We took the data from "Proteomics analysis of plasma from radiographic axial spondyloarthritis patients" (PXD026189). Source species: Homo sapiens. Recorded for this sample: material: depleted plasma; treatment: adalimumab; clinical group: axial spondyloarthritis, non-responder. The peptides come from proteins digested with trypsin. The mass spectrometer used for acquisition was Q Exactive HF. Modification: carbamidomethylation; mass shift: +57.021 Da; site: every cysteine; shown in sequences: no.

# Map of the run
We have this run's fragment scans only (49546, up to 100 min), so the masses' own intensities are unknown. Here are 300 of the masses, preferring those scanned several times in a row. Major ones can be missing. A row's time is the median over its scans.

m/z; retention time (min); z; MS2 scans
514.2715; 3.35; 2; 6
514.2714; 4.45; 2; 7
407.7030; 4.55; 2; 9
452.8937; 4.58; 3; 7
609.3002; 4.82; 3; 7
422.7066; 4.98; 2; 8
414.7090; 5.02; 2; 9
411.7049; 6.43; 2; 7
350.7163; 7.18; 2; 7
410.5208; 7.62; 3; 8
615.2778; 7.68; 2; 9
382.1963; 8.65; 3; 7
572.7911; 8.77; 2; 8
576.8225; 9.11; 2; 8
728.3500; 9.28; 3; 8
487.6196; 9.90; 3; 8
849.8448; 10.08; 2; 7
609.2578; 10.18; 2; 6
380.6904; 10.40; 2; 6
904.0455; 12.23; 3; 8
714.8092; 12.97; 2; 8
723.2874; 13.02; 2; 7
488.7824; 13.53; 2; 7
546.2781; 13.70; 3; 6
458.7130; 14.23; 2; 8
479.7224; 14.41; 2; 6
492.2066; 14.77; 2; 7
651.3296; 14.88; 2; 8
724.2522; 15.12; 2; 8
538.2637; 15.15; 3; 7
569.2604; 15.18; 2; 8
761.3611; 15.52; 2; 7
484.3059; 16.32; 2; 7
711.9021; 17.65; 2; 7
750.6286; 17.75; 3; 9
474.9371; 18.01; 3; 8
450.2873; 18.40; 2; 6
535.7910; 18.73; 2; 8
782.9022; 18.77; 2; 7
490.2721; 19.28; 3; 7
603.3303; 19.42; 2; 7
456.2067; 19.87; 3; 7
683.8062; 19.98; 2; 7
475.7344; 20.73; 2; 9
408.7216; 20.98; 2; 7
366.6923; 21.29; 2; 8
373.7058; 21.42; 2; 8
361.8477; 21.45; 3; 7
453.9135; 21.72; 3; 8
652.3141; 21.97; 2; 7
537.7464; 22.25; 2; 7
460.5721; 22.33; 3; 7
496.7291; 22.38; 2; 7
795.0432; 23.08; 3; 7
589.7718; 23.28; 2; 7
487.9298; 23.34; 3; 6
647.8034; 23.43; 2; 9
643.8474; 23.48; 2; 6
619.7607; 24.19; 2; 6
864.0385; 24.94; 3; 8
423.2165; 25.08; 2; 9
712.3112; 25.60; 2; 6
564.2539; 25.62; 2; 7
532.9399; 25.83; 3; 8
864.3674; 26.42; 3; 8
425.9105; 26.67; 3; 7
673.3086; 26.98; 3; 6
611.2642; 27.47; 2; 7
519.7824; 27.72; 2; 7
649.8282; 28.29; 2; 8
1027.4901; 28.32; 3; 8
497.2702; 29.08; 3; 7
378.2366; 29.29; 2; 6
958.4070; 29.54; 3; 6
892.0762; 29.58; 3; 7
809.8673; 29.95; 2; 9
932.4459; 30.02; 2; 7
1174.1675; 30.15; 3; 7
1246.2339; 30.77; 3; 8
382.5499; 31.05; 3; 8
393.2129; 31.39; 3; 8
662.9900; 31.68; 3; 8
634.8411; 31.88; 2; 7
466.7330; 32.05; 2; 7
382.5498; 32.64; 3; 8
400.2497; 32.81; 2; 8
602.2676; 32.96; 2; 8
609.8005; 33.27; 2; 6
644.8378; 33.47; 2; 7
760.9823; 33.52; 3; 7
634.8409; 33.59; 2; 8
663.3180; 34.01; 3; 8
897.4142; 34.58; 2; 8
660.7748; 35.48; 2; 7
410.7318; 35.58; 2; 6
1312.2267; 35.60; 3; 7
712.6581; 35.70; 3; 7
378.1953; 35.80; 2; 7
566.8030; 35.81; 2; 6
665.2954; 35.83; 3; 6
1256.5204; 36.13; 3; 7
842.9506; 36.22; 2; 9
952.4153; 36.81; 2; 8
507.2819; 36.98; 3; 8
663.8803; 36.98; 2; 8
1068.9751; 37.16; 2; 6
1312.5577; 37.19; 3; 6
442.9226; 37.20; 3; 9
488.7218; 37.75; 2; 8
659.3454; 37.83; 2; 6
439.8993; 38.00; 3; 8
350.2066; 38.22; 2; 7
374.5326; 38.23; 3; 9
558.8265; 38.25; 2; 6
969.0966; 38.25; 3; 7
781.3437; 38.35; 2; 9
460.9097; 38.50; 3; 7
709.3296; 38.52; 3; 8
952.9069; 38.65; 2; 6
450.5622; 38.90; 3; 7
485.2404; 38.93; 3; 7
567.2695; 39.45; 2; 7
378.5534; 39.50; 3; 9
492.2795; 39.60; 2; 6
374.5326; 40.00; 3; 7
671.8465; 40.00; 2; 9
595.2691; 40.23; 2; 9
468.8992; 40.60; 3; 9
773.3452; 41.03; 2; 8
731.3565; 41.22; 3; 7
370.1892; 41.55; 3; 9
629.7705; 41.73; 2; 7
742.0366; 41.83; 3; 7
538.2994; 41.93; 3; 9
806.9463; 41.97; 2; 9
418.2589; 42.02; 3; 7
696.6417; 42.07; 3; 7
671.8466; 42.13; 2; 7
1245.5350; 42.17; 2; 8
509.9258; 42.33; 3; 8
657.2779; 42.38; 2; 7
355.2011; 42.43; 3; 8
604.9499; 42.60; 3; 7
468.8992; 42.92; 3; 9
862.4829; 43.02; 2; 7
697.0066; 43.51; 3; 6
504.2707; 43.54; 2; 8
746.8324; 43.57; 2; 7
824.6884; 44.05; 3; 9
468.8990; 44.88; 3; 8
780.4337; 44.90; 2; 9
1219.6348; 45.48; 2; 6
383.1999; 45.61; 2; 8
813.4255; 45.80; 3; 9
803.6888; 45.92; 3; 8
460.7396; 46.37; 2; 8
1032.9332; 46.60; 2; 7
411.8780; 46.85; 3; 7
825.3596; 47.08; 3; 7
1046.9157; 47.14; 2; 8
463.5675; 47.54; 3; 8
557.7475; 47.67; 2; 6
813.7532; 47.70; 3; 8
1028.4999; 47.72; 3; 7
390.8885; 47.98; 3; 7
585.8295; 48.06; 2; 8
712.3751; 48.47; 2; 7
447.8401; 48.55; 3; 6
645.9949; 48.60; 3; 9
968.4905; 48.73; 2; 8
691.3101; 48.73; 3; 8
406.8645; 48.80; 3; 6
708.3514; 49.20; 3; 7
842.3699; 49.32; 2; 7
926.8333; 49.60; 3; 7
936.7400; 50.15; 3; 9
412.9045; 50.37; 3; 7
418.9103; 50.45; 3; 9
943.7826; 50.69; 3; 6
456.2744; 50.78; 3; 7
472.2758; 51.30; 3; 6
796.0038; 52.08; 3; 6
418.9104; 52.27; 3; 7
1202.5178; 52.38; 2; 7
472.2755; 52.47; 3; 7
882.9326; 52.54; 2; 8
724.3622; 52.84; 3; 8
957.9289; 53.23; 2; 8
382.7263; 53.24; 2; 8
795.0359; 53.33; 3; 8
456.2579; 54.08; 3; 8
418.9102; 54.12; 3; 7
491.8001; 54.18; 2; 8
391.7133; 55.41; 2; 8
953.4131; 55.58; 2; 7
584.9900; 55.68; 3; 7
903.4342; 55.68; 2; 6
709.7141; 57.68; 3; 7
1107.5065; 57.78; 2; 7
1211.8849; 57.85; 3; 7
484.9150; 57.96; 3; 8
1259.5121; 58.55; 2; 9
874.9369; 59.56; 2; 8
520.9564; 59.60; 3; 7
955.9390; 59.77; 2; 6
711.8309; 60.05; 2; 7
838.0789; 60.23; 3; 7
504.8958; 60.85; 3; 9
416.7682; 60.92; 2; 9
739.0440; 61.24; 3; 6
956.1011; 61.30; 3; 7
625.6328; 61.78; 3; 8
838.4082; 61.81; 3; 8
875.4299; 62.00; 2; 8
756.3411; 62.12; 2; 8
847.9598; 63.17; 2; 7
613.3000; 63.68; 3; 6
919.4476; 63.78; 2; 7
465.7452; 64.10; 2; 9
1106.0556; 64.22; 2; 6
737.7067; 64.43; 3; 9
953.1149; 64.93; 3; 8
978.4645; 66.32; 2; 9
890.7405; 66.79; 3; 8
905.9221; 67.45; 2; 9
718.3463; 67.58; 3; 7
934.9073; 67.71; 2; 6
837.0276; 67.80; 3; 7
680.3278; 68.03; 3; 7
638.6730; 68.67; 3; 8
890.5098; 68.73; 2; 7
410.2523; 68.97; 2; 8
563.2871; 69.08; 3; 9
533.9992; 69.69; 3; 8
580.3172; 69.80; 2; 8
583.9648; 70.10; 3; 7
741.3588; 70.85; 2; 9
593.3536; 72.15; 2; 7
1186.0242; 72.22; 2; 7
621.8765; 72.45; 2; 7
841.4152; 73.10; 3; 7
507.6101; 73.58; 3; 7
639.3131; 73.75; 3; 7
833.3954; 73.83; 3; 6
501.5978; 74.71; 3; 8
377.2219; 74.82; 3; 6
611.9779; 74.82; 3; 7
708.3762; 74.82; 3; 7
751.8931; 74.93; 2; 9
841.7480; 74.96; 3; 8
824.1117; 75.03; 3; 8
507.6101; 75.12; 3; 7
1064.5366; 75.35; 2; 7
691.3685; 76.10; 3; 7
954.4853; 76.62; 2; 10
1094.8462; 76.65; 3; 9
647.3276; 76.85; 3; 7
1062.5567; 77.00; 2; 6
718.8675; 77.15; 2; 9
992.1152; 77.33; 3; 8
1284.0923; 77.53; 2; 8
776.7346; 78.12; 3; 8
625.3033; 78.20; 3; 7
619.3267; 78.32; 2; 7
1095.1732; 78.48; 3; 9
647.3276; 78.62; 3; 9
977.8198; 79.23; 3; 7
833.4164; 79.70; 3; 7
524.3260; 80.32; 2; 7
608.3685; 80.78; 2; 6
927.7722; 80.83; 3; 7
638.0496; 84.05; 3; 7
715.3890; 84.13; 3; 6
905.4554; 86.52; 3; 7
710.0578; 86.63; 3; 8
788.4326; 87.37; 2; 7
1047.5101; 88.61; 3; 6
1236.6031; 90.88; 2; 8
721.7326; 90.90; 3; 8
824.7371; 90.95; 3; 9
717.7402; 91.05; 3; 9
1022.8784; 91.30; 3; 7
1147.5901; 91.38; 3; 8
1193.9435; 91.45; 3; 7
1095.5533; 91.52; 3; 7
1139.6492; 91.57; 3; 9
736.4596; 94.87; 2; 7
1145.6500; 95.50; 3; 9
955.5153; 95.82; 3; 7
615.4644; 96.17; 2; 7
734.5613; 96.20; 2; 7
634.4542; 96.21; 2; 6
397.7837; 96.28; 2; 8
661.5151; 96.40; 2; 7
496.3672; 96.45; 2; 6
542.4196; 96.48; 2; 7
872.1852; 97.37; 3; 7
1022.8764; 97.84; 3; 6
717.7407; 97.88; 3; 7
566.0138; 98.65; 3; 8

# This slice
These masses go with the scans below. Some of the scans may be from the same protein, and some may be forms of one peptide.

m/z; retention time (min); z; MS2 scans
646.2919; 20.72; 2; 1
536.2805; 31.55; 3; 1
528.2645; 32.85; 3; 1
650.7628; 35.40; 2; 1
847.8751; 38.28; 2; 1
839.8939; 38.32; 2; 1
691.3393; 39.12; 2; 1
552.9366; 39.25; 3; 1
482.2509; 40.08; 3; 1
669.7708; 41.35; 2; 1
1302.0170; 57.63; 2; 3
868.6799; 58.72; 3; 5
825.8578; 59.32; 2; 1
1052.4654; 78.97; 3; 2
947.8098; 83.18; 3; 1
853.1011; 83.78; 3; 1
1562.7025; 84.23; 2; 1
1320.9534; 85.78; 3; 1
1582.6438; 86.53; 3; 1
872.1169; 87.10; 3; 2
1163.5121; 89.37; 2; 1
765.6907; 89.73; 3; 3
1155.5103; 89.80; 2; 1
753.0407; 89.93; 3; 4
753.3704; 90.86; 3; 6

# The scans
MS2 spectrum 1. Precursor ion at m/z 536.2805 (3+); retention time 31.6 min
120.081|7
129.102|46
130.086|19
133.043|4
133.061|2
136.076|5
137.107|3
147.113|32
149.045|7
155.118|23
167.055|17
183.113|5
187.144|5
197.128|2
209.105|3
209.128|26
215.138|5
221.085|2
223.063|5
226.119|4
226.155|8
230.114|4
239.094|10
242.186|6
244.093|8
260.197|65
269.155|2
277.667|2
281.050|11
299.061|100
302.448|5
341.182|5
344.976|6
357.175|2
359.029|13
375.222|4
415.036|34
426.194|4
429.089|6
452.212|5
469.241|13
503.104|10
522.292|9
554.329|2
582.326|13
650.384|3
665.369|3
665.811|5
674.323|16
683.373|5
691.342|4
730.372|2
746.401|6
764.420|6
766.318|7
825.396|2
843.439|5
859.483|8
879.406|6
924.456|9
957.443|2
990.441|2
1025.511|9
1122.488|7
ID: [Delta:H(2)C(2)]-AKDQLTCNKFDLK (very likely)
Source protein: Complement C3 (C3, P01024)
Ions assigned:
mz,ion
260.197,y(2)
129.102,y(1)-H2O
147.113,y(1)
209.128,b(2)-NH3
130.086,y(1)-NH3
674.323,b(11)²⁺
582.326,b(5)
469.241,b(4)
1025.511,y(8)
924.456,y(7)
522.292,y(4)
244.093,int. DQ
226.155,b(2)
120.081,imm F
242.186,y(2)-H2O
764.420,y(6)
187.144,int. LT-CO
341.182,b(3)
683.373,b(6)
215.138,int. LT
452.212,b(4)-NH3
665.811,b(11)-NH3²⁺
133.043,imm C(cam)
691.342,y(11)²⁺
375.222,y(3)
226.119,b(4)-H2O²⁺
665.369,b(6)-H2O
650.384,y(5)
197.128,int. LT-H2O
957.443,b(8)
357.175,int. DQL
825.396,b(7)-H2O
554.329,a(5)

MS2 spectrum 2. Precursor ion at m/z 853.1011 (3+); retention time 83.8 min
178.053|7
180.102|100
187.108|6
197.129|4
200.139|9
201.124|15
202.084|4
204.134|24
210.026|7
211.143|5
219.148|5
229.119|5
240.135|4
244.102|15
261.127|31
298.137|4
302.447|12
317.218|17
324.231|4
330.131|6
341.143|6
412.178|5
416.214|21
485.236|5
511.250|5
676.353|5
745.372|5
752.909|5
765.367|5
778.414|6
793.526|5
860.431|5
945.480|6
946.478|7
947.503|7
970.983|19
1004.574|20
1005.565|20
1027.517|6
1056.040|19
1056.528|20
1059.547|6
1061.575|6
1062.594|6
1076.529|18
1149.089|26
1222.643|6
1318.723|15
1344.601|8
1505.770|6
ID: LM[Oxidation]WGLSSDFWGEKPNLSYIIGK (very likely)
Source protein: Complement C3 (C3, P01024)
Ions assigned:
mz,ion
261.127,b(2)
1149.089,y(20)²⁺
204.134,y(2)
1004.574,y(9)
970.983,y(17)²⁺
1056.040,y(19)²⁺
317.218,y(3)
1318.723,y(12)
187.108,y(2)-NH3
1027.517,y(18)²⁺
752.909,y(13)²⁺
197.129,b(2)-CH4SO

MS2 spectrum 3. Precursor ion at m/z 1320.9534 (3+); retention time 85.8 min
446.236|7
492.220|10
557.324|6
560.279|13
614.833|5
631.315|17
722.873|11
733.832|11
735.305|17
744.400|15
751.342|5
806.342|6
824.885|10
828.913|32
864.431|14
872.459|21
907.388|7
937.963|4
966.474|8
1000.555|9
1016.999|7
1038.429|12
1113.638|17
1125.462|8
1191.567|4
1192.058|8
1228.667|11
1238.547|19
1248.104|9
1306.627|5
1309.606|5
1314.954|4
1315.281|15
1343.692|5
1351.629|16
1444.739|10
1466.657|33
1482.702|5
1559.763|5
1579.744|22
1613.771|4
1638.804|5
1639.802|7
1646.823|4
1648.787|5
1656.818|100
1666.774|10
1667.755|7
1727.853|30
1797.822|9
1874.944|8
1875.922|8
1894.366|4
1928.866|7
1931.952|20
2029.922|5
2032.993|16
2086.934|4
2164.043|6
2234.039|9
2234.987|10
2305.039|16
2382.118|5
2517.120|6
ID: YRGDQDATMSILDISMMTGFAPDTDDLKQLANGVDR (near certain)
Source protein: Complement C3 (C3, P01024)
Ions assigned:
mz,ion
1656.818,y(15)
1466.657,b(13)
828.913,y(15)²⁺
1727.853,y(16)
1579.744,b(14)
872.459,y(8)
1931.952,y(18)
1238.547,b(11)
631.315,y(6)
735.305,b(6)
1113.638,y(10)
2305.039,b(21)
1351.629,b(12)
2032.993,y(19)
1315.281,precursor-NH3³⁺
744.400,y(7)
864.431,y(16)²⁺
560.279,y(5)
1038.429,b(9)
722.873,y(13)²⁺
733.832,b(13)²⁺
1228.667,y(11)
1666.774,b(15)
492.220,b(4)
1444.739,y(13)
824.885,b(15)-H2O²⁺
1797.822,b(16)
1000.555,y(9)
1248.104,y(23)²⁺
1125.462,b(10)
966.474,y(18)²⁺
1639.802,y(15)-NH3
907.388,b(8)
1928.866,b(17)
446.236,y(4)
1016.999,y(19)²⁺
806.342,b(7)
2164.043,y(20)
557.324,y(10)²⁺
2517.120,b(23)
614.833,y(11)²⁺
1638.804,y(15)-H2O
1343.692,y(12)
1559.763,y(14)
2382.118,y(22)
2086.934,b(19)
937.963,y(17)²⁺
1314.954,precursor-H2O³⁺
1191.567,y(22)²⁺
1613.771,y(30)²⁺

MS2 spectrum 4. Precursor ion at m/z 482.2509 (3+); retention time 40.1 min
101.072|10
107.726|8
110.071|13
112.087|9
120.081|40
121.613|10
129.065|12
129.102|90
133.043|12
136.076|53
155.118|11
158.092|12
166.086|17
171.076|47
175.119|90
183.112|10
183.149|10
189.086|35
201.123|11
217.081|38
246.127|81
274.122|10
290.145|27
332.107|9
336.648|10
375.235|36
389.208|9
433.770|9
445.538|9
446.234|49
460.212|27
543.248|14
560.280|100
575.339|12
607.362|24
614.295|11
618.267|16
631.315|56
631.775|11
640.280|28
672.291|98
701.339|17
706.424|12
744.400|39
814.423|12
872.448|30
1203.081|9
Compared with scan 3, the neutral mass is about 2516.11 Da lighter. The peaks in common include scan 3's y(4), y(5), y(6), y(7) and y(8).
ID: TDDLKQLANGVDR (near certain)
Source protein: Complement C3 (C3, P01024)
Ions assigned:
mz,ion
560.280,y(5)
175.119,y(1)
631.315,y(6)
446.234,y(4)
744.400,y(7)
217.081,b(2)
189.086,a(2)
872.448,y(8)
290.145,y(2)
701.339,b(6)
543.248,y(5)-NH3
158.092,y(1)-NH3
814.423,b(7)
614.295,y(6)-NH3
101.072,imm Q
389.208,y(3)
112.087,imm R-NH3
332.107,b(3)

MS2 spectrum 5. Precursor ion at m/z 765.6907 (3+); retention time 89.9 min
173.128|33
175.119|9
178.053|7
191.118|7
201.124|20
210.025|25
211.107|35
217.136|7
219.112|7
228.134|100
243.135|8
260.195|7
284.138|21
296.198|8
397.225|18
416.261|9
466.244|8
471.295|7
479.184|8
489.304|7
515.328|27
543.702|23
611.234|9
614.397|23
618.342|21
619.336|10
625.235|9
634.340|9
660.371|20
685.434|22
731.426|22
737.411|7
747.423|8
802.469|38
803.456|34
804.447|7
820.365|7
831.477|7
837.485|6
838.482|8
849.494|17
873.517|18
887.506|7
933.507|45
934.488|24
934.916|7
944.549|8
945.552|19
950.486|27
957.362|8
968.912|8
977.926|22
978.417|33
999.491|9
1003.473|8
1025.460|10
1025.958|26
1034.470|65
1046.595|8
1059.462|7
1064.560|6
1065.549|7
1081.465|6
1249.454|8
ID: VQLSNDFDEYIMAIEQTIK, carrying a potassium ion in place of a proton (+37.956 Da) at an undetermined site (very likely)
Source protein: Complement C3 (C3, P01024)
Ions assigned:
mz,ion
228.134,b(2)
1034.470,y(17)²⁺
933.507,y(8)
802.469,y(7)
211.107,b(2)-NH3
173.128,int. LS-CO
1025.958,y(17)-NH3²⁺
977.926,y(16)²⁺
731.426,y(6)
618.342,y(5)
201.124,int. LS
1025.460,y(17)-H2O²⁺
1046.595,y(9)
957.362,b(8)
243.135,int. IE
968.912,y(16)-H2O²⁺
1249.454,b(10)
471.295,y(4)-H2O
260.195,y(2)
489.304,y(4)

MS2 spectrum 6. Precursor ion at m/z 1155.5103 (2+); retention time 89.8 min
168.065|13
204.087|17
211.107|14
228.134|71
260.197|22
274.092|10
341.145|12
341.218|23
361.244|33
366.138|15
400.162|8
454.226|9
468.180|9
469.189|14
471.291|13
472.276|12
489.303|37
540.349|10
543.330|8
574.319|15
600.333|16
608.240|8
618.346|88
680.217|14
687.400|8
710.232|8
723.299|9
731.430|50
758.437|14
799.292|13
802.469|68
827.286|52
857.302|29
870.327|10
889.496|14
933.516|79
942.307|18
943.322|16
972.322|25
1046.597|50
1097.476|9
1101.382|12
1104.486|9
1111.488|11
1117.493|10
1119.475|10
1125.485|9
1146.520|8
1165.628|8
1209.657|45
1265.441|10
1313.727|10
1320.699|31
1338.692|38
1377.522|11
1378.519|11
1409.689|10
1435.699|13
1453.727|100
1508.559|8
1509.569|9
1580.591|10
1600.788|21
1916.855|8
Compared with scan 5, the neutral mass is about 14.96 Da heavier. Shared peaks include scan 5's b(2), y(2), y(4), y(5), y(6), y(7), y(8) and y(9). Shifted by that mass: scan 5's b(8) to 972.322.
ID: VQLSNDFDEYIMAIEQTIK with an iron(III) ion in place of three protons (+52.911 Da) (unlocalised) (very likely)
Source protein: Complement C3 (C3, P01024)
Ions assigned:
mz,ion
1453.727,y(12)
618.346,y(5)
933.516,y(8)
228.134,b(2)
802.469,y(7)
731.430,y(6)
1046.597,y(9)
1209.657,y(10)
1338.692,y(11)
489.303,y(4)
361.244,y(3)
1320.699,y(11)-H2O
857.302,b(7)
972.322,b(8)
341.218,b(3)
260.197,y(2)
1600.788,y(13)
600.333,y(5)-H2O
211.107,b(2)-NH3
471.291,y(4)-H2O
472.276,y(4)-NH3
1378.519,b(11) iso1
1377.522,b(11)
1509.569,b(12) iso1
1097.476,y(18)-NH3²⁺
710.232,b(6)
1508.559,b(12)

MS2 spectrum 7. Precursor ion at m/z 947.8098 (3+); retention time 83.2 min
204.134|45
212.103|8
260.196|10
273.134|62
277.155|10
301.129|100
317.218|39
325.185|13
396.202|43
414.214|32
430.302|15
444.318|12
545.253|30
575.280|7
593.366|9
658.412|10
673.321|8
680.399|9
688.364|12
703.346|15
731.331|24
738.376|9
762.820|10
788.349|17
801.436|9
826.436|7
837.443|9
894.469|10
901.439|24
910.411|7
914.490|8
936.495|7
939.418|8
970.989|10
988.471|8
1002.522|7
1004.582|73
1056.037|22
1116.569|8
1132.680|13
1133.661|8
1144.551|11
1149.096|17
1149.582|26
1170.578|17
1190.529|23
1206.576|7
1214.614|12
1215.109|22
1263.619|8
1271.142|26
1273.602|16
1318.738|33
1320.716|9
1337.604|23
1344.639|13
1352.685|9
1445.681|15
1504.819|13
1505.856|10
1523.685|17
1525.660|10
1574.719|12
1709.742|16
Relative to scan 2, this peptide measures about 284.13 Da heavier. The peaks in common include that scan's y(2), y(3), y(9), y(12), y(17)²⁺, y(19)²⁺ and y(20)²⁺. Shifted by that mass: that scan's b(2) to 545.253 (b(4) here).
ID: HYLMWGLSSDFWGEKPNLSYIIGK (near certain)
Source protein: Complement C3 (C3, P01024)
Ions assigned:
mz,ion
301.129,b(2)
1004.582,y(9)
273.134,b(4)²⁺
204.134,y(2)
396.202,b(3)-H2O
317.218,y(3)
1318.738,y(12)
414.214,b(3)
545.253,b(4)
1271.142,y(22)²⁺
901.439,b(7)
731.331,b(5)
1337.604,b(11)
1190.529,b(10)
1215.109,y(21)²⁺ iso1
1056.037,y(19)²⁺
788.349,b(6)
1523.685,b(12)
1149.096,y(20)²⁺
1709.742,b(14)
430.302,y(4)
1132.680,y(10)
325.185,int. PNL
1504.819,y(13)
688.364,int. PNLSYI
1214.614,y(21)²⁺
970.989,y(17)²⁺
277.155,int. YL
1352.685,y(23)²⁺
680.399,y(6)
593.366,y(5)
988.471,b(8)
212.103,int. PN
826.436,y(14)²⁺
1206.576,b(20)²⁺
910.411,b(15)-H2O²⁺
575.280,int. PNLSY
Probable co-eluting peptide: VPANLENVGFEVQTAEDDLKTDFYK, 3+, precursor 948.13. Ions: y(5) 673.321, b(7) 738.376, b(8) 837.443, b(9) 894.469, y(9) 1144.551, b(11) 1170.578, y(10) 1273.602, y(11) 1344.639, y(12) 1445.681

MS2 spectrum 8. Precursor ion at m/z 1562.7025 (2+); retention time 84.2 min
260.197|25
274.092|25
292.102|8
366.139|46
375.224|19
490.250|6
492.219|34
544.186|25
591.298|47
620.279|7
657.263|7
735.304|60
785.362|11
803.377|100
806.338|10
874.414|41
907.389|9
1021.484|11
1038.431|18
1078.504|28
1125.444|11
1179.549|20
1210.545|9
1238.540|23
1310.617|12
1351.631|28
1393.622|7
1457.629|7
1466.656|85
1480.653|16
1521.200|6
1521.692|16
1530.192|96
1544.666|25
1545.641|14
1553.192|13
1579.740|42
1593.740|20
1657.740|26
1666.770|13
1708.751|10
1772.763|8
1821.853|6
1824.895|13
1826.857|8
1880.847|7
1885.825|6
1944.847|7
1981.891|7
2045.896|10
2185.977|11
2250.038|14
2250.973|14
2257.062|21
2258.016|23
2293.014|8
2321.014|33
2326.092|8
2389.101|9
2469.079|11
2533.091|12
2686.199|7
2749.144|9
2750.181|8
ID: YRGDQDATMSILDISM[Oxidation]MTGFAPDTDDLK selected as M+1 (toss-up); YRGDQDATMSILDISMM[Oxidation]TGFAPDTDDLK selected as M+1 (toss-up)
Too few site-determining ions to place the modification firmly.
Source protein: Complement C3 (C3, P01024)
Ions assigned, assuming the first:
mz,ion
803.377,y(7)
1530.192,precursor-CH4SO²⁺
1466.656,b(13)
735.304,b(6)
591.298,y(5)
1579.740,b(14)
874.414,y(8)
492.219,b(4)
2321.014,b(21)
1351.631,b(12)
1078.504,y(10)
1657.740,y(15)
260.197,y(2)
1544.666,y(14)
544.186,int. PDTDD
1238.540,b(11)
1179.549,y(11)
1593.740,y(15)-CH4SO
375.224,y(3)
1038.431,b(9)
1480.653,y(14)-CH4SO
1666.770,b(15)
1553.192,precursor-H2O²⁺
2533.091,b(23)
785.362,y(7)-H2O
2185.977,b(20)-CH4SO
1021.484,y(9)
2045.896,b(18)
806.338,b(7)
2389.101,y(22)
907.389,b(8)
1210.545,a(11)
2293.014,a(21)
1772.763,y(16)
1944.847,b(17)
1880.847,b(17)-CH4SO
1981.891,b(18)-CH4SO
1393.622,y(26)-H2O²⁺
620.279,b(5)
1457.629,y(13)
490.250,y(4)
1821.853,y(17)-CH4SO

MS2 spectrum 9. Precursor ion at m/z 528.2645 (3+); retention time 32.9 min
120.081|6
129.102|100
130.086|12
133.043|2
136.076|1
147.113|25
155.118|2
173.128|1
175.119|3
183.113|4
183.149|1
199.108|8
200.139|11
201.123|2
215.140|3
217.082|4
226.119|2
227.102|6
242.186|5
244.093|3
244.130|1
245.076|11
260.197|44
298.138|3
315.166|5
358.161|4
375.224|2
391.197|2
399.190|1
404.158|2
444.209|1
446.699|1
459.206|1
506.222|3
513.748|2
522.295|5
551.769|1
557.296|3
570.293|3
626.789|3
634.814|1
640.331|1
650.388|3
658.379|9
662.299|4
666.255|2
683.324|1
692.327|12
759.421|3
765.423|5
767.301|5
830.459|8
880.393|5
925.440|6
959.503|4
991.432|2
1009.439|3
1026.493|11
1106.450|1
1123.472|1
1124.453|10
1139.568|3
Against scan 1, the neutral mass is about 24.05 Da lighter. The peaks in common include that scan's y(1), y(2), y(3), y(4) and y(5). Shifted by that mass, divided by the ion's charge: that scan's b(11)²⁺ to 662.299.
ID: AKDQ[Deamidated]LTCN[Deamidated]KFDLK (near certain)
Source protein: Complement C3 (C3, P01024)
Ions assigned:
mz,ion
129.102,y(1)-H2O
260.197,y(2)
147.113,y(1)
130.086,y(1)-NH3
692.327,y(11)²⁺
245.076,int. DQ[Deamidated]
1026.493,y(8)
200.139,b(2)
925.440,y(7)
120.081,imm F
242.186,y(2)-H2O
315.166,b(3)
765.423,y(6)
522.295,y(4)
217.082,int. DQ[Deamidated]-CO
662.299,b(11)²⁺
358.161,int. DQ[Deamidated]L
183.113,b(2)-NH3
1139.568,y(9)
570.293,y(9)²⁺
650.388,y(5)
506.222,int. N[Deamidated]KFD
298.138,b(3)-NH3
557.296,b(5)
215.140,int. LT
133.043,imm C(cam)
391.197,int. N[Deamidated]KF
513.748,y(8)²⁺
375.224,y(3)
404.158,int. CN[Deamidated]K
634.814,y(10)²⁺
244.130,int. KD
444.209,b(4)
683.324,y(11)-H2O²⁺
459.206,int. DQ[Deamidated]LT
640.331,b(6)-H2O

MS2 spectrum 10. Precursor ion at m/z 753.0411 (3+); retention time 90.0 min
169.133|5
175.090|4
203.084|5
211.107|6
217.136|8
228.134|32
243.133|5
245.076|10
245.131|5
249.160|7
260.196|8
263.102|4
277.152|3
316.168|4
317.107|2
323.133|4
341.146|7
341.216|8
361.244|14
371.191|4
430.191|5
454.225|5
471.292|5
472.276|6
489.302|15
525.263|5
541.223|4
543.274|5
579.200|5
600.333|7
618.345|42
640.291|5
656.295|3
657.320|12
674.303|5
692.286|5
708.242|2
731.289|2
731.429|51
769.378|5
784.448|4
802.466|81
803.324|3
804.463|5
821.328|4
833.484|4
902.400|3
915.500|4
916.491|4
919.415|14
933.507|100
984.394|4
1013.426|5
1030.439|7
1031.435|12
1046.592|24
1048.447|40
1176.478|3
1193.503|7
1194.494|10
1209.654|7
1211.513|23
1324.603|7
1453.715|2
Compared with scan 5, this peptide measures about 37.95 Da lighter. The peaks in common include that scan's b(2), y(2), y(4), y(5), y(6), y(7), y(8) and y(9). Shifted by that mass: scan 5's b(8) to 919.415, b(10) to 1211.513.
ID: VQLSNDFDEYIMAIEQTIK (near certain)
Source protein: Complement C3 (C3, P01024)
Ions assigned:
mz,ion
933.507,y(8)
802.466,y(7)
731.429,y(6)
618.345,y(5)
228.134,b(2)
1046.592,y(9)
1211.513,b(10)
489.302,y(4)
361.244,y(3)
919.415,b(8)
1031.435,b(9)-NH3
657.320,b(6)
1194.494,b(10)-NH3
245.076,int. DE
341.216,b(3)
260.196,y(2)
217.136,int. IM-CO
1209.654,y(10)
1324.603,b(11)
600.333,y(5)-H2O
249.160,int. YI-CO
1193.503,b(10)-H2O
1030.439,b(9)-H2O
211.107,b(2)-NH3
472.276,y(4)-NH3
430.191,int. LSND
471.292,y(4)-H2O
640.291,b(6)-NH3
203.084,int. MA
525.263,b(5)-NH3
245.131,int. IM
243.133,int. IE
175.090,int. MA-CO
316.168,int. IMA
371.191,int. IEQ
263.102,int. DF
784.448,y(7)-H2O
915.500,y(8)-H2O
277.152,int. YI
317.107,int. SND
1453.715,y(12)

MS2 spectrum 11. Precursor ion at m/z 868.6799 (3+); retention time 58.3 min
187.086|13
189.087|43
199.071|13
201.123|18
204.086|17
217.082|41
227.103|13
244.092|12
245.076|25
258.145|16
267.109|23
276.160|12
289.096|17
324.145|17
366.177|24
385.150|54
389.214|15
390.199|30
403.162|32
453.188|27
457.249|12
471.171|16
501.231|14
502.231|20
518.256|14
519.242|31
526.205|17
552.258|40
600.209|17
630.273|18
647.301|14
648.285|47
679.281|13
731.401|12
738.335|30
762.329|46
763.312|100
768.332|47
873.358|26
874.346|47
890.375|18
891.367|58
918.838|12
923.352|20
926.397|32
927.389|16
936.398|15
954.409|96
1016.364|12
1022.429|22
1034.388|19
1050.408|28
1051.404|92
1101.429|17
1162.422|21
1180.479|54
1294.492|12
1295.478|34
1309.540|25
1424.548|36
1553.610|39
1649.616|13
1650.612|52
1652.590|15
ID: DTWVEHWPEEDECQDEENQ[Deamidated]K (very likely); DTWVEHWPEEDECQDEEN[Deamidated]QK (long shot)
Too few site-determining ions to place the modification firmly.
Source protein: Complement C3 (C3, P01024)
Ions assigned, assuming the first:
mz,ion
763.312,y(6)
954.409,b(7)
1051.404,y(8)
891.367,y(7)
385.150,b(3)-H2O
1650.612,y(13)
648.285,y(5)
768.332,b(6)
874.346,y(7)-NH3
189.087,a(2)
217.082,b(2)
552.258,int. WVEH
1553.610,b(12)
1295.478,y(10)
403.162,b(3)
519.242,y(4)
390.199,y(3)
453.188,int. EHW
873.358,y(7)-H2O
245.076,int. ED
1309.540,b(10)
366.177,int. VEH
267.109,int. EH
1162.422,y(9)-H2O
502.231,b(4)
1034.388,y(8)-NH3
630.273,y(5)-H2O
324.145,int. HW
526.205,y(8)²⁺
289.096,int. CQ
1101.429,y(17)²⁺
471.171,int. PEED
258.145,y(2)-H2O
936.398,b(7)-H2O
501.231,y(4)-H2O
227.103,int. PE
199.071,b(2)-H2O
187.086,y(3)-NH3²⁺
244.092,int. QD
276.160,y(2)
918.838,y(14)²⁺

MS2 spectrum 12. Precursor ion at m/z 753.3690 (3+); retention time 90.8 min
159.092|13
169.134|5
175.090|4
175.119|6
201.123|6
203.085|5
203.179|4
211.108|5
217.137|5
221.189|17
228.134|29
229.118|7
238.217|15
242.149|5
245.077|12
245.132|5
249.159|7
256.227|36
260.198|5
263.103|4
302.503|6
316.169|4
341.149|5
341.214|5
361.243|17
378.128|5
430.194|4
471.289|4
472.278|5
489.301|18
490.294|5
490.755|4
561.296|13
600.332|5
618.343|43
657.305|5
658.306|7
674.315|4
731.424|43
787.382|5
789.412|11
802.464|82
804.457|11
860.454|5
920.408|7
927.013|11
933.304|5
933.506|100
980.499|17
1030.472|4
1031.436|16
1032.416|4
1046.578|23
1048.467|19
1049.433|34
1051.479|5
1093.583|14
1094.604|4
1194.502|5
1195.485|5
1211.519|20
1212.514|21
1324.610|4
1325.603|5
Against scan 10, the neutral mass is about 0.98 Da heavier. Recurring here: scan 10's y(2), y(3), y(4), y(5), y(6), y(7), y(8) and y(9). Moved by the same mass: scan 10's b(6) to 658.306, b(8) to 920.408, b(10) to 1212.514, b(11) to 1325.603.
ID: VQLSN[Deamidated]DFDEYIMAIEQTIK (very likely)
Source protein: Complement C3 (C3, P01024)
Ions assigned:
mz,ion
933.506,y(8)
802.464,y(7)
618.343,y(5)
731.424,y(6)
1049.433,b(9)
228.134,b(2)
1046.578,y(9)
1212.514,b(10)
489.301,y(4)
361.243,y(3)
1031.436,b(9)-H2O
245.077,int. DE
658.306,b(6)
920.408,b(8)
201.123,int. LS
211.108,b(2)-NH3
1195.485,b(10)-NH3
1325.603,b(11)
242.149,int. QL
1194.502,b(10)-H2O
203.085,int. MA
260.198,y(2)
245.132,int. IM
472.278,y(4)-NH3
341.214,b(3)
600.332,y(5)-H2O
378.128,int. N[Deamidated]DF
217.137,int. IM-CO
263.103,int. DF
1032.416,b(9)-NH3
471.289,y(4)-H2O
316.169,int. IMA
175.090,int. MA-CO

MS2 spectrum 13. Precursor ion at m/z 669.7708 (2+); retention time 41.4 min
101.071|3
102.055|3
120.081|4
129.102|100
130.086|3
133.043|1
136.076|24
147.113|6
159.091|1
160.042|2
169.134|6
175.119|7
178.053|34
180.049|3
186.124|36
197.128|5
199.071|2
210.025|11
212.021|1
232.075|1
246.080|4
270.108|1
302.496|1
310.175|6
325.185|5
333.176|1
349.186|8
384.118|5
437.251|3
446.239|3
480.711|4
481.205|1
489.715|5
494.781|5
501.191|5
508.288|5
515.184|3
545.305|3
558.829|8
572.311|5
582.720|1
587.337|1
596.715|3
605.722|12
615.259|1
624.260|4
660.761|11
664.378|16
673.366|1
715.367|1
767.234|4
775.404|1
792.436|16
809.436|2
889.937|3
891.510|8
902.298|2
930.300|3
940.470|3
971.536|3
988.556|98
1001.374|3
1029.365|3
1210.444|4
ID: ACEPGVDYVYK + a calcium ion in place of two protons (+37.947 Da) (site open) (toss-up)
Source protein: Complement C3 (C3, P01024), if the peptide is right
Ions assigned:
mz,ion
129.102,y(1)-H2O
136.076,imm Y
660.761,precursor-H2O²⁺
147.113,y(1)
310.175,y(2)
572.311,y(4)
767.234,b(7)
130.086,y(1)-NH3
930.300,b(8)
940.470,y(8)
1029.365,b(9)
1001.374,a(9)
902.298,a(8)
232.075,b(2)
133.043,imm C(cam)

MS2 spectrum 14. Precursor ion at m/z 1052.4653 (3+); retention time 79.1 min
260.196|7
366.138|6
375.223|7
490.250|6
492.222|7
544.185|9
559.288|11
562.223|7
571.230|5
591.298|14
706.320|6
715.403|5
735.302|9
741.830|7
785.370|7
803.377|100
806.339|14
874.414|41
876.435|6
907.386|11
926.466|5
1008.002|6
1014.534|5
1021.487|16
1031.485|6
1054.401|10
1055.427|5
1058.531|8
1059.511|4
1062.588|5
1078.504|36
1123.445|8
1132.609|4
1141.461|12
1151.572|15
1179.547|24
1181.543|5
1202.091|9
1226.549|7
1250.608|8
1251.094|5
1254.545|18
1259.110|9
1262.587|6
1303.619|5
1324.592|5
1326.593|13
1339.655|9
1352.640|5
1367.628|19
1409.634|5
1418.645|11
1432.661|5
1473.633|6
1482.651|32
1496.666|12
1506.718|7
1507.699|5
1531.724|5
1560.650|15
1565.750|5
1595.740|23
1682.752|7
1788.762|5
Relative to scan 3, the neutral mass is about 805.46 Da lighter. The peaks in common include scan 3's b(4), b(6), b(7) and b(8).
ID: YRGDQDATM[Oxidation]SILDISMM[Dioxidation]TGFAPDTDDLK (likely); YRGDQDATM[Oxidation]SILDISM[Dioxidation]MTGFAPDTDDLK (long shot)
Too few site-determining ions to place the modification firmly.
Source protein: Complement C3 (C3, P01024)
Ions assigned, assuming the first:
mz,ion
803.377,y(7)
874.414,y(8)
1078.504,y(10)
1482.651,b(13)
1179.547,y(11)
1595.740,b(14)
1367.628,b(12)
1254.545,b(11)
1021.487,y(9)
1560.650,y(14)
806.339,b(7)
591.298,y(5)
1141.461,b(10)
1496.666,y(27)²⁺
1418.645,b(13)-CH4SO
907.386,b(8)
544.185,int. PDTDD
735.302,b(6)
1123.445,b(10)-H2O
260.196,y(2)
492.222,b(4)
562.223,b(10)-H2O²⁺
785.370,y(7)-H2O
1682.752,b(15)
741.830,b(13)²⁺
375.223,y(3)
1226.549,a(11)
1473.633,y(13)
490.250,y(4)
706.320,y(6)
1324.592,y(12)-H2O
1788.762,y(16)
571.230,b(10)²⁺
1303.619,b(12)-CH4SO

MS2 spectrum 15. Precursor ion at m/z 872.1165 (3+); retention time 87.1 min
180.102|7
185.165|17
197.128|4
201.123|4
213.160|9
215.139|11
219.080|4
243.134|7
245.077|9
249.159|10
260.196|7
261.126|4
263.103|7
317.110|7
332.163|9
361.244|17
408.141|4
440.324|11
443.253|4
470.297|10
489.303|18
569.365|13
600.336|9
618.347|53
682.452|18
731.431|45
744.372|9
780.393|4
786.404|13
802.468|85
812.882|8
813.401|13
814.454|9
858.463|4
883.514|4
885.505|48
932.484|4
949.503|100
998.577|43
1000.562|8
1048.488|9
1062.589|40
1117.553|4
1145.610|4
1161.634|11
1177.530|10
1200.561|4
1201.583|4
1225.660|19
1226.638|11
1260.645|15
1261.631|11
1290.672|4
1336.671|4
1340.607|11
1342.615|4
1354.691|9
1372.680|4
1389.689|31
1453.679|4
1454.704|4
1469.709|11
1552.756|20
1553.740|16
Against scan 12, the neutral mass is about 356.24 Da heavier. Recurring here: scan 12's y(2), y(3), y(4), y(5), y(6) and y(7).
ID: LVKVQ[Deamidated]LSNDFDEYIM[Oxidation]AIEQTIK (near certain)
Source protein: Complement C3 (C3, P01024)
Ions assigned:
mz,ion
949.503,y(8)
802.468,y(7)
618.347,y(5)
885.505,y(8)-CH4SO
731.431,y(6)
1062.589,y(9)
1389.689,b(12)
1552.756,b(13)
1225.660,y(10)
489.303,y(4)
682.452,b(6)
361.244,y(3)
185.165,a(2)
1260.645,b(11)
569.365,b(5)
1469.709,y(12)
440.324,b(4)
215.139,int. TI
470.297,int. KVQ[Deamidated]L
332.163,int. IM[Oxidation]A
245.077,int. DE
213.160,b(2)
600.336,y(5)-H2O
1354.691,y(11)
260.196,y(2)
243.134,int. Q[Deamidated]L
263.103,int. DF
317.110,int. SND
1145.610,b(10)
261.126,int. IM[Oxidation]
1336.671,y(11)-H2O
408.141,int. DEY
201.123,int. LS
197.128,int. TI-H2O
883.514,b(8)
219.080,int. M[Oxidation]A
1201.583,y(20)²⁺
932.484,y(8)-NH3

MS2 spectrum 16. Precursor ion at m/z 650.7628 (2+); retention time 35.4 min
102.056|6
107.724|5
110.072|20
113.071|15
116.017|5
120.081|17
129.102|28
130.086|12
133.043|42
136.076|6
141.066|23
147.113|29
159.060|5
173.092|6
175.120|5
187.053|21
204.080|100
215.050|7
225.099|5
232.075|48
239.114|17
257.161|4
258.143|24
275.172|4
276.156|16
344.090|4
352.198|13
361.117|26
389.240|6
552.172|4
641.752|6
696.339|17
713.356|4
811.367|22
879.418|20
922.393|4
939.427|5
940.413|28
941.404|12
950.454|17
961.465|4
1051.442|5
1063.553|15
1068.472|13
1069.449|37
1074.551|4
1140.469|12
ID: CAEEN[Deamidated]CFIQ[Deamidated]K (near certain)
Source protein: Complement C3 (C3, P01024)
Ions assigned:
mz,ion
204.080,a(2)
232.075,b(2)
133.043,a(1)
1069.449,y(8)
147.113,y(1)
129.102,y(1)-H2O
940.413,y(7)
361.117,b(3)
258.143,y(2)-H2O
811.367,y(6)
696.339,y(5)
120.081,imm F
276.156,y(2)
130.086,y(1)-NH3
389.240,y(3)
102.056,imm E
641.752,precursor-H2O²⁺
1051.442,y(8)-H2O
922.393,y(7)-H2O
552.172,int. EN[Deamidated]CF

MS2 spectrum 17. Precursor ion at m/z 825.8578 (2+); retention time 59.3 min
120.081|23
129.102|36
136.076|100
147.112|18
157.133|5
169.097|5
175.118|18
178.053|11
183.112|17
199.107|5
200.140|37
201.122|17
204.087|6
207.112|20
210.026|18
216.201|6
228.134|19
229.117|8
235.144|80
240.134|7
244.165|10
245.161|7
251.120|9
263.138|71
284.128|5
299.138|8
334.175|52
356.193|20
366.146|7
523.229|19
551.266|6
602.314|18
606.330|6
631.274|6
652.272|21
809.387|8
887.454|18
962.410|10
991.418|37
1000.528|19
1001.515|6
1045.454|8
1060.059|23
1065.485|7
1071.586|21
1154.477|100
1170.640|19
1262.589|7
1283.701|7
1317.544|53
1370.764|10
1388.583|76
ID: VYAYYN[Ammonia-loss]LEESCTR (likely)
Source protein: Complement C3 (C3, P01024), if the peptide is right
Ions assigned:
mz,ion
1154.477,y(9)
136.076,imm Y
235.144,a(2)
1388.583,y(11)
263.138,b(2)
1317.544,y(10)
334.175,b(3)
991.418,y(8)
652.272,y(5)
523.229,y(4)
175.118,y(1)

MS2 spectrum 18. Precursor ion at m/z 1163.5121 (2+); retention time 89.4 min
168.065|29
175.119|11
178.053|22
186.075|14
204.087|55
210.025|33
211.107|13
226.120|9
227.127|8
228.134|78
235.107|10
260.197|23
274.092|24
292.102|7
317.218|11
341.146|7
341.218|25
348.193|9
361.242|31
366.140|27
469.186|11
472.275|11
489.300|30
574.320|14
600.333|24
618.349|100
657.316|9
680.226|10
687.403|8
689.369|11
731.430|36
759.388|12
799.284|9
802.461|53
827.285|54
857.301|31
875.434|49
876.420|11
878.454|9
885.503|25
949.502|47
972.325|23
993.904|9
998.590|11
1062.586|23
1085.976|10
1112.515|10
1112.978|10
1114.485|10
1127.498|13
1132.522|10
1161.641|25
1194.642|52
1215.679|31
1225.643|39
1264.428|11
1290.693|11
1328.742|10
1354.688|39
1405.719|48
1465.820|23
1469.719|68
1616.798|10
Relative to scan 6, the neutral mass is about 16.00 Da heavier. The peaks in common include scan 6's b(7), b(8), y(2), y(3), y(4), y(5), y(6) and y(7). Shifted by that mass: that scan's y(8) to 949.502, y(9) to 1062.586, y(10) to 1225.643, y(11) to 1354.688, y(12) to 1469.719.
ID: VQLSNDFDEYIM[Oxidation]AIEQTIK plus an iron(III) ion in place of three protons (+52.911 Da), site not determined (very likely)
Source protein: Complement C3 (C3, P01024)
Ions assigned:
mz,ion
618.349,y(5)
228.134,b(2)
1469.719,y(12)
802.461,y(7)
1405.719,y(12)-CH4SO
949.502,y(8)
1354.688,y(11)
1225.643,y(10)
731.430,y(6)
361.242,y(3)
857.301,b(7)
489.300,y(4)
341.218,b(3)
885.503,y(8)-CH4SO
600.333,y(5)-H2O
260.197,y(2)
972.325,b(8)
1062.586,y(9)
211.107,b(2)-NH3
472.275,y(4)-NH3
1290.693,y(11)-CH4SO
998.590,y(9)-CH4SO
1264.428,b(10)
1616.798,y(13)

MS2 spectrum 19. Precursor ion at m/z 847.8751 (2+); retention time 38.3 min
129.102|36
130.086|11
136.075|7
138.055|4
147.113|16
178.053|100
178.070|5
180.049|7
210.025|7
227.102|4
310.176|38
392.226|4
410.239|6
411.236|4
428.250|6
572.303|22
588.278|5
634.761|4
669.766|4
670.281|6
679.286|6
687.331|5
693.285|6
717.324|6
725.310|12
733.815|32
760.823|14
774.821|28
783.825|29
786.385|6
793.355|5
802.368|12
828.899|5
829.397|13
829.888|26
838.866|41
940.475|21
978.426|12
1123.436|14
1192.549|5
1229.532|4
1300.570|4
ID: unknown

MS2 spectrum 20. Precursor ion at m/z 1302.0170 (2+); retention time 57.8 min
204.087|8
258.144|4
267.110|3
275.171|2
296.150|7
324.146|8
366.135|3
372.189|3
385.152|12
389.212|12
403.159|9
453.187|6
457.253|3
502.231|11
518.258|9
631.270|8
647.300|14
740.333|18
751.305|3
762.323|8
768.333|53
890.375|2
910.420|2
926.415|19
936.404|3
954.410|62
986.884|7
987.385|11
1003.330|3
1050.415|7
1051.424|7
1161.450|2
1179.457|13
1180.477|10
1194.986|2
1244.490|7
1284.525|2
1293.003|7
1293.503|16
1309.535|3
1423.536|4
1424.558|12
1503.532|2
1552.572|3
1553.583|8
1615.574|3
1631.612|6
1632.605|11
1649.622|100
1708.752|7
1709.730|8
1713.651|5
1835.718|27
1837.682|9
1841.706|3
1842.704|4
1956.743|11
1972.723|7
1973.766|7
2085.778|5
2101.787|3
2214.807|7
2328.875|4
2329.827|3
Relative to scan 11, the neutral mass is about 1.00 Da lighter. Recurring here: that scan's b(3), b(4), b(6), b(7) and b(10). Moved by the same mass: scan 11's y(5) to 647.300, y(6) to 762.323, y(7) to 890.375, y(8) to 1050.415, y(13) to 1649.622.
ID: DTWVEHWPEEDECQDEENQK (near certain)
Source protein: Complement C3 (C3, P01024)
Ions assigned:
mz,ion
1649.622,y(13)
954.410,b(7)
768.333,b(6)
1835.718,y(14)
926.415,a(7)
740.333,a(6)
1293.503,precursor-NH3²⁺
647.300,y(5)
1179.457,y(9)
389.212,y(3)
1424.558,b(11)
385.152,b(3)-H2O
502.231,b(4)
1956.743,b(15)
1632.605,y(13)-NH3
987.385,y(15)²⁺ iso1
403.159,b(3)
518.258,y(4)
324.146,int. HW
631.270,b(5)
762.323,y(6)
1051.424,y(16)²⁺
1050.415,y(8)
1972.723,y(15)
986.884,y(15)²⁺
2214.807,b(17)
1293.003,precursor-H2O²⁺
296.150,int. HW-CO
1244.490,y(19)²⁺
1631.612,y(13)-H2O
453.187,int. EHW
1713.651,b(13)
2085.778,b(16)
1842.704,b(14) iso1
258.144,y(2)-NH3
1423.536,y(11)
2328.875,b(18)
372.189,y(3)-NH3
1309.535,b(10)
2101.787,y(16)
267.110,int. EH
1841.706,b(14)
936.404,b(7)-H2O
1552.572,y(12)
890.375,y(7)
275.171,y(2)
1161.450,y(9)-H2O

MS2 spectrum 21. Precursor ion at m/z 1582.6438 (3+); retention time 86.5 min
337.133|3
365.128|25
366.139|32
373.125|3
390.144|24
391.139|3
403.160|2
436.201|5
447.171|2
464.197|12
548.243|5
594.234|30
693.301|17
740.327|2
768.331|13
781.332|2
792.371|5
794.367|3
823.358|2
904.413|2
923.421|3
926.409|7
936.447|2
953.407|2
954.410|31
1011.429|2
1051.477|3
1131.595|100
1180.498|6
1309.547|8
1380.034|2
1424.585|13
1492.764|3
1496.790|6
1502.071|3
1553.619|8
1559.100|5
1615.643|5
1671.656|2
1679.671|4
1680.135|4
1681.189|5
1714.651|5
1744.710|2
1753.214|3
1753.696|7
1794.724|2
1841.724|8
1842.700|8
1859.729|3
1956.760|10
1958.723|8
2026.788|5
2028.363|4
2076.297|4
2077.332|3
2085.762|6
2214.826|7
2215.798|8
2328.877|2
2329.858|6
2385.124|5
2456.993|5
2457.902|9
ID: DTWVEHWPEEDECQDEEN[Deamidated]QKQCQDLGAFTESMVVFGCPN selected as M+1 (very likely)
Source protein: Complement C3 (C3, P01024)
Ions assigned:
mz,ion
954.410,b(7)
594.234,y(5)
365.128,int. FGC
390.144,y(3)
693.301,y(6)
768.331,b(6)
1424.585,b(11)
464.197,int. VFGC
1956.760,b(15)
2457.902,b(19)
1553.619,b(12)
1309.547,b(10)
1841.724,b(14)
2214.826,b(17)
2329.858,b(18)
1180.498,b(9)
2085.762,b(16)
792.371,y(7)
1615.643,b(25)²⁺
2026.788,b(33)²⁺
1559.100,b(24)²⁺
1679.671,b(27)²⁺
1753.214,b(28)²⁺
1051.477,b(8)
373.125,y(3)-NH3
923.421,y(8)
1859.729,b(30)-NH3²⁺
447.171,y(4)
1744.710,b(28)-NH3²⁺
1794.724,b(29)-H2O²⁺
403.160,b(3)

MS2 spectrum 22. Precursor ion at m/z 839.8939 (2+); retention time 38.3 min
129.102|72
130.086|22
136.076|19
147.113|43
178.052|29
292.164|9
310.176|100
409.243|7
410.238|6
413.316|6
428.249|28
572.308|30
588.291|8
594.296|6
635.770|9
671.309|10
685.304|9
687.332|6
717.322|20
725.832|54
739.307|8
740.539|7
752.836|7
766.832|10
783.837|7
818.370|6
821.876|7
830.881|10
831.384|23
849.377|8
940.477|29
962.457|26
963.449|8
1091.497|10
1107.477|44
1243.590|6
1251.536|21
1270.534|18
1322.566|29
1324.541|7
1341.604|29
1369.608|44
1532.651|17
ID: LDKACEPGVDYVYK with a sodium ion in place of a proton (+21.982 Da) (unlocalised) (very likely)
Source protein: Complement C3 (C3, P01024)
Ions assigned:
mz,ion
310.176,y(2)
129.102,y(1)-H2O
725.832,y(12)²⁺
1369.608,b(12)
1107.477,b(10)
147.113,y(1)
572.308,y(4)
1341.604,a(12)
940.477,y(8)
1322.566,y(11)
428.249,b(4)
831.384,precursor-NH3²⁺
130.086,y(1)-NH3
1251.536,y(10)
717.322,y(12)-NH3²⁺
136.076,imm Y
1270.534,b(11)
1532.651,b(13)
1091.497,y(9)
766.832,b(13)²⁺
830.881,precursor-H2O²⁺
292.164,y(2)-H2O
685.304,b(12)²⁺
635.770,b(11)²⁺
739.307,b(6)
409.243,y(3)
410.238,b(4)-H2O
687.332,y(5)

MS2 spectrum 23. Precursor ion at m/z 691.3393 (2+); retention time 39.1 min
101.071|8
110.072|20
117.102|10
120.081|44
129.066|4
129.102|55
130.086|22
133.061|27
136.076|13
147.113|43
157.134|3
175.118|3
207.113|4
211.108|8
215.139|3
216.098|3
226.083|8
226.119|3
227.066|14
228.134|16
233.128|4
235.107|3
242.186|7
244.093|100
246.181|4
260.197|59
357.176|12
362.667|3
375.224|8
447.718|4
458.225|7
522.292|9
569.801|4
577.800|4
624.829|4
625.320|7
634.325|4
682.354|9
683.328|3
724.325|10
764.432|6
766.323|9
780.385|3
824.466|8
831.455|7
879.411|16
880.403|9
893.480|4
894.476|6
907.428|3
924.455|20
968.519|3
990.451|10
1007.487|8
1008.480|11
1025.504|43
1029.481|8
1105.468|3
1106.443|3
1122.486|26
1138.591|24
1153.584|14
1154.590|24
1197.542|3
Relative to scan 9, the neutral mass is about 201.11 Da lighter. Recurring here: that scan's y(1), y(2), y(3) and y(4).
ID: DQLTCNKFDLK (very likely)
Source protein: Complement C3 (C3, P01024)
Ions assigned:
mz,ion
244.093,b(2)
260.197,y(2)
129.102,y(1)-H2O
120.081,imm F
1025.504,y(8)
147.113,y(1)
1122.486,b(9)
1138.591,y(9)
130.086,y(1)-NH3
924.455,y(7)
227.066,b(2)-NH3
357.176,b(3)
1008.480,y(8)-NH3
522.292,y(4)
101.071,imm Q
375.224,y(3)
226.083,b(2)-H2O
1007.487,y(8)-H2O
625.320,y(10)-NH3²⁺
242.186,y(2)-H2O
458.225,b(4)
764.432,y(6)
624.829,y(10)-H2O²⁺
569.801,y(9)²⁺
1105.468,b(9)-NH3
907.428,y(7)-NH3
215.139,int. LT
216.098,a(2)

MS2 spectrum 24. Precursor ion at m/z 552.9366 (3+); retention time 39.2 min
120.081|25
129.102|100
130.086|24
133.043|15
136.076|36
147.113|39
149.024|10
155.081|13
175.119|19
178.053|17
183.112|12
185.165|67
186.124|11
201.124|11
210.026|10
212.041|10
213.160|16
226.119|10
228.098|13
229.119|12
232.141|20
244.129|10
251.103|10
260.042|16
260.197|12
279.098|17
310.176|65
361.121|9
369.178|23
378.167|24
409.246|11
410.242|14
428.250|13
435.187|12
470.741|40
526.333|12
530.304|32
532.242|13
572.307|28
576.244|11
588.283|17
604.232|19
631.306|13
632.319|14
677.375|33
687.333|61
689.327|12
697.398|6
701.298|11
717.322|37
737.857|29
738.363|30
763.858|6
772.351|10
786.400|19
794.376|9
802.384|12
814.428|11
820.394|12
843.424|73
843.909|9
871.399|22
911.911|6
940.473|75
Against scan 22, this peptide measures about 21.99 Da lighter. Recurring here: scan 22's b(4), y(1), y(2), y(3), y(4), y(5) and y(8). Shifted by that mass: scan 22's b(6) to 717.322.
ID: LDKACEPGVDYVYK (near certain)
Source protein: Complement C3 (C3, P01024)
Ions assigned:
mz,ion
129.102,y(1)-H2O
940.473,y(8)
843.424,y(7)
310.176,y(2)
687.333,y(5)
470.741,y(8)²⁺
147.113,y(1)
717.322,b(6)
136.076,imm Y
572.307,y(4)
378.167,int. VDY
130.086,y(1)-NH3
369.178,int. PGVD
871.399,b(8)
786.400,y(6)
588.283,b(5)
279.098,int. DY
133.043,imm C(cam)
410.242,b(4)-H2O
631.306,int. PGVDYV
428.250,b(4)
532.242,int. PGVDY
155.081,int. PG
689.327,a(6)
435.187,int. GVDY
229.119,b(2)
409.246,y(3)
201.124,a(2)
772.351,y(13)²⁺
251.103,int. DY-CO
244.129,int. DK

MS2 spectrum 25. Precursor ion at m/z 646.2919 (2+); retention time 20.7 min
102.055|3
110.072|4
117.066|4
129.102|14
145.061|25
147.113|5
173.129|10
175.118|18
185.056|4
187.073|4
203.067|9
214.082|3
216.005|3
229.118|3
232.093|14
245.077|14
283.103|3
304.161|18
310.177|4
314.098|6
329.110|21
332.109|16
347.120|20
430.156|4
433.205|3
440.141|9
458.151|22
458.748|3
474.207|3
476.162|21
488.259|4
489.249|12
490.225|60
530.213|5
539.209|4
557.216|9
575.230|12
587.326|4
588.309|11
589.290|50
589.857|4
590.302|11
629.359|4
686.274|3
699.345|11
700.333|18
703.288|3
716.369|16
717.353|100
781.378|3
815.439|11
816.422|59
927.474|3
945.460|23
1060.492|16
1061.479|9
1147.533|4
ID: SGSDEVQVGQ[Deamidated]Q[Deamidated]R (near certain)
Source protein: Complement C3 (C3, P01024)
Ions assigned:
mz,ion
717.353,y(6)
490.225,y(4)
816.422,y(7)
589.290,y(5)
145.061,b(2)
945.460,y(8)
458.151,b(5)-H2O
329.110,b(4)-H2O
476.162,b(5)
347.120,b(4)
304.161,y(2)
175.118,y(1)
700.333,y(6)-NH3
332.109,int. SDE
1060.492,y(9)
245.077,int. DE
232.093,b(3)
575.230,b(6)
203.067,int. SD
557.216,b(6)-H2O
314.098,int. SDE-H2O
117.066,a(2)
187.073,int. GQ[Deamidated]
185.056,int. SD-H2O
1147.533,y(10)
102.055,imm E
214.082,b(3)-H2O
229.118,int. EV
703.288,b(7)
433.205,y(3)

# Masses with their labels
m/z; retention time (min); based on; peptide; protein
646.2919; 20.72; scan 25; SGSDEVQVGQ[Deamidated]Q[Deamidated]R; C3
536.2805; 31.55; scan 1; [Delta:H(2)C(2)]-AKDQLTCNKFDLK; C3
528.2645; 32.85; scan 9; AKDQ[Deamidated]LTCN[Deamidated]KFDLK; C3
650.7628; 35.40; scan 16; CAEEN[Deamidated]CFIQ[Deamidated]K; C3
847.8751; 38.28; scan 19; unknown; -
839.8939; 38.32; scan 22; LDKACEPGVDYVYK with a sodium ion in place of a proton (+21.982 Da) (unlocalised); C3
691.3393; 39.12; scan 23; DQLTCNKFDLK; C3
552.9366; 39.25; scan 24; LDKACEPGVDYVYK; C3
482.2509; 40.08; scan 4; TDDLKQLANGVDR; C3
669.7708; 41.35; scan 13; ACEPGVDYVYK with a calcium ion in place of two protons (+37.947 Da); the site is not settled (only a guess); C3, if the peptide is right
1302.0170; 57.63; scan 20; DTWVEHWPEEDECQDEENQK; C3
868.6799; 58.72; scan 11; DTWVEHWPEEDECQDEENQ[Deamidated]K (site uncertain); C3
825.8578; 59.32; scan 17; VYAYYN[Ammonia-loss]LEESCTR (uncertain); C3, if the peptide is right
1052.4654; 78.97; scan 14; YRGDQDATM[Oxidation]SILDISMM[Dioxidation]TGFAPDTDDLK (site uncertain); C3
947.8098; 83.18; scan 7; HYLMWGLSSDFWGEKPNLSYIIGK; C3
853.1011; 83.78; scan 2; LM[Oxidation]WGLSSDFWGEKPNLSYIIGK; C3
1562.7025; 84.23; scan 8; YRGDQDATMSILDISM[Oxidation]MTGFAPDTDDLK selected as M+1 (site uncertain); C3
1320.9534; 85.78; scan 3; YRGDQDATMSILDISMMTGFAPDTDDLKQLANGVDR; C3
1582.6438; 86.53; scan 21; DTWVEHWPEEDECQDEEN[Deamidated]QKQCQDLGAFTESMVVFGCPN selected as M+1; C3
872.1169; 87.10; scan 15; LVKVQ[Deamidated]LSNDFDEYIM[Oxidation]AIEQTIK; C3
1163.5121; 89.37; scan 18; VQLSNDFDEYIM[Oxidation]AIEQTIK + an iron(III) ion in place of three protons (+52.911 Da) (site open); C3
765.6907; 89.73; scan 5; VQLSNDFDEYIMAIEQTIK + a potassium ion in place of a proton (+37.956 Da) (site open); C3
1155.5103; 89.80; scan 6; VQLSNDFDEYIMAIEQTIK with an iron(III) ion in place of three protons (+52.911 Da); the site is not settled; C3
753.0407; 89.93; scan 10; VQLSNDFDEYIMAIEQTIK; C3
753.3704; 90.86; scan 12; VQLSN[Deamidated]DFDEYIMAIEQTIK; C3

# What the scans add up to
- Scans 1, 2, 3, 4, 5, 6, 7, 8, 9, 10, 11, 12, 14, 15, 16, 18, 20, 21, 22, 23, 24 and 25: 14 peptides of Complement C3 (C3, P01024). These scans cover residues 1352-1364, 1392-1427, 1513-1522, 1533-1546, 1549-1582 and 1601-1663 of its 1663 residues. Scans 13 and 17 may belong here too.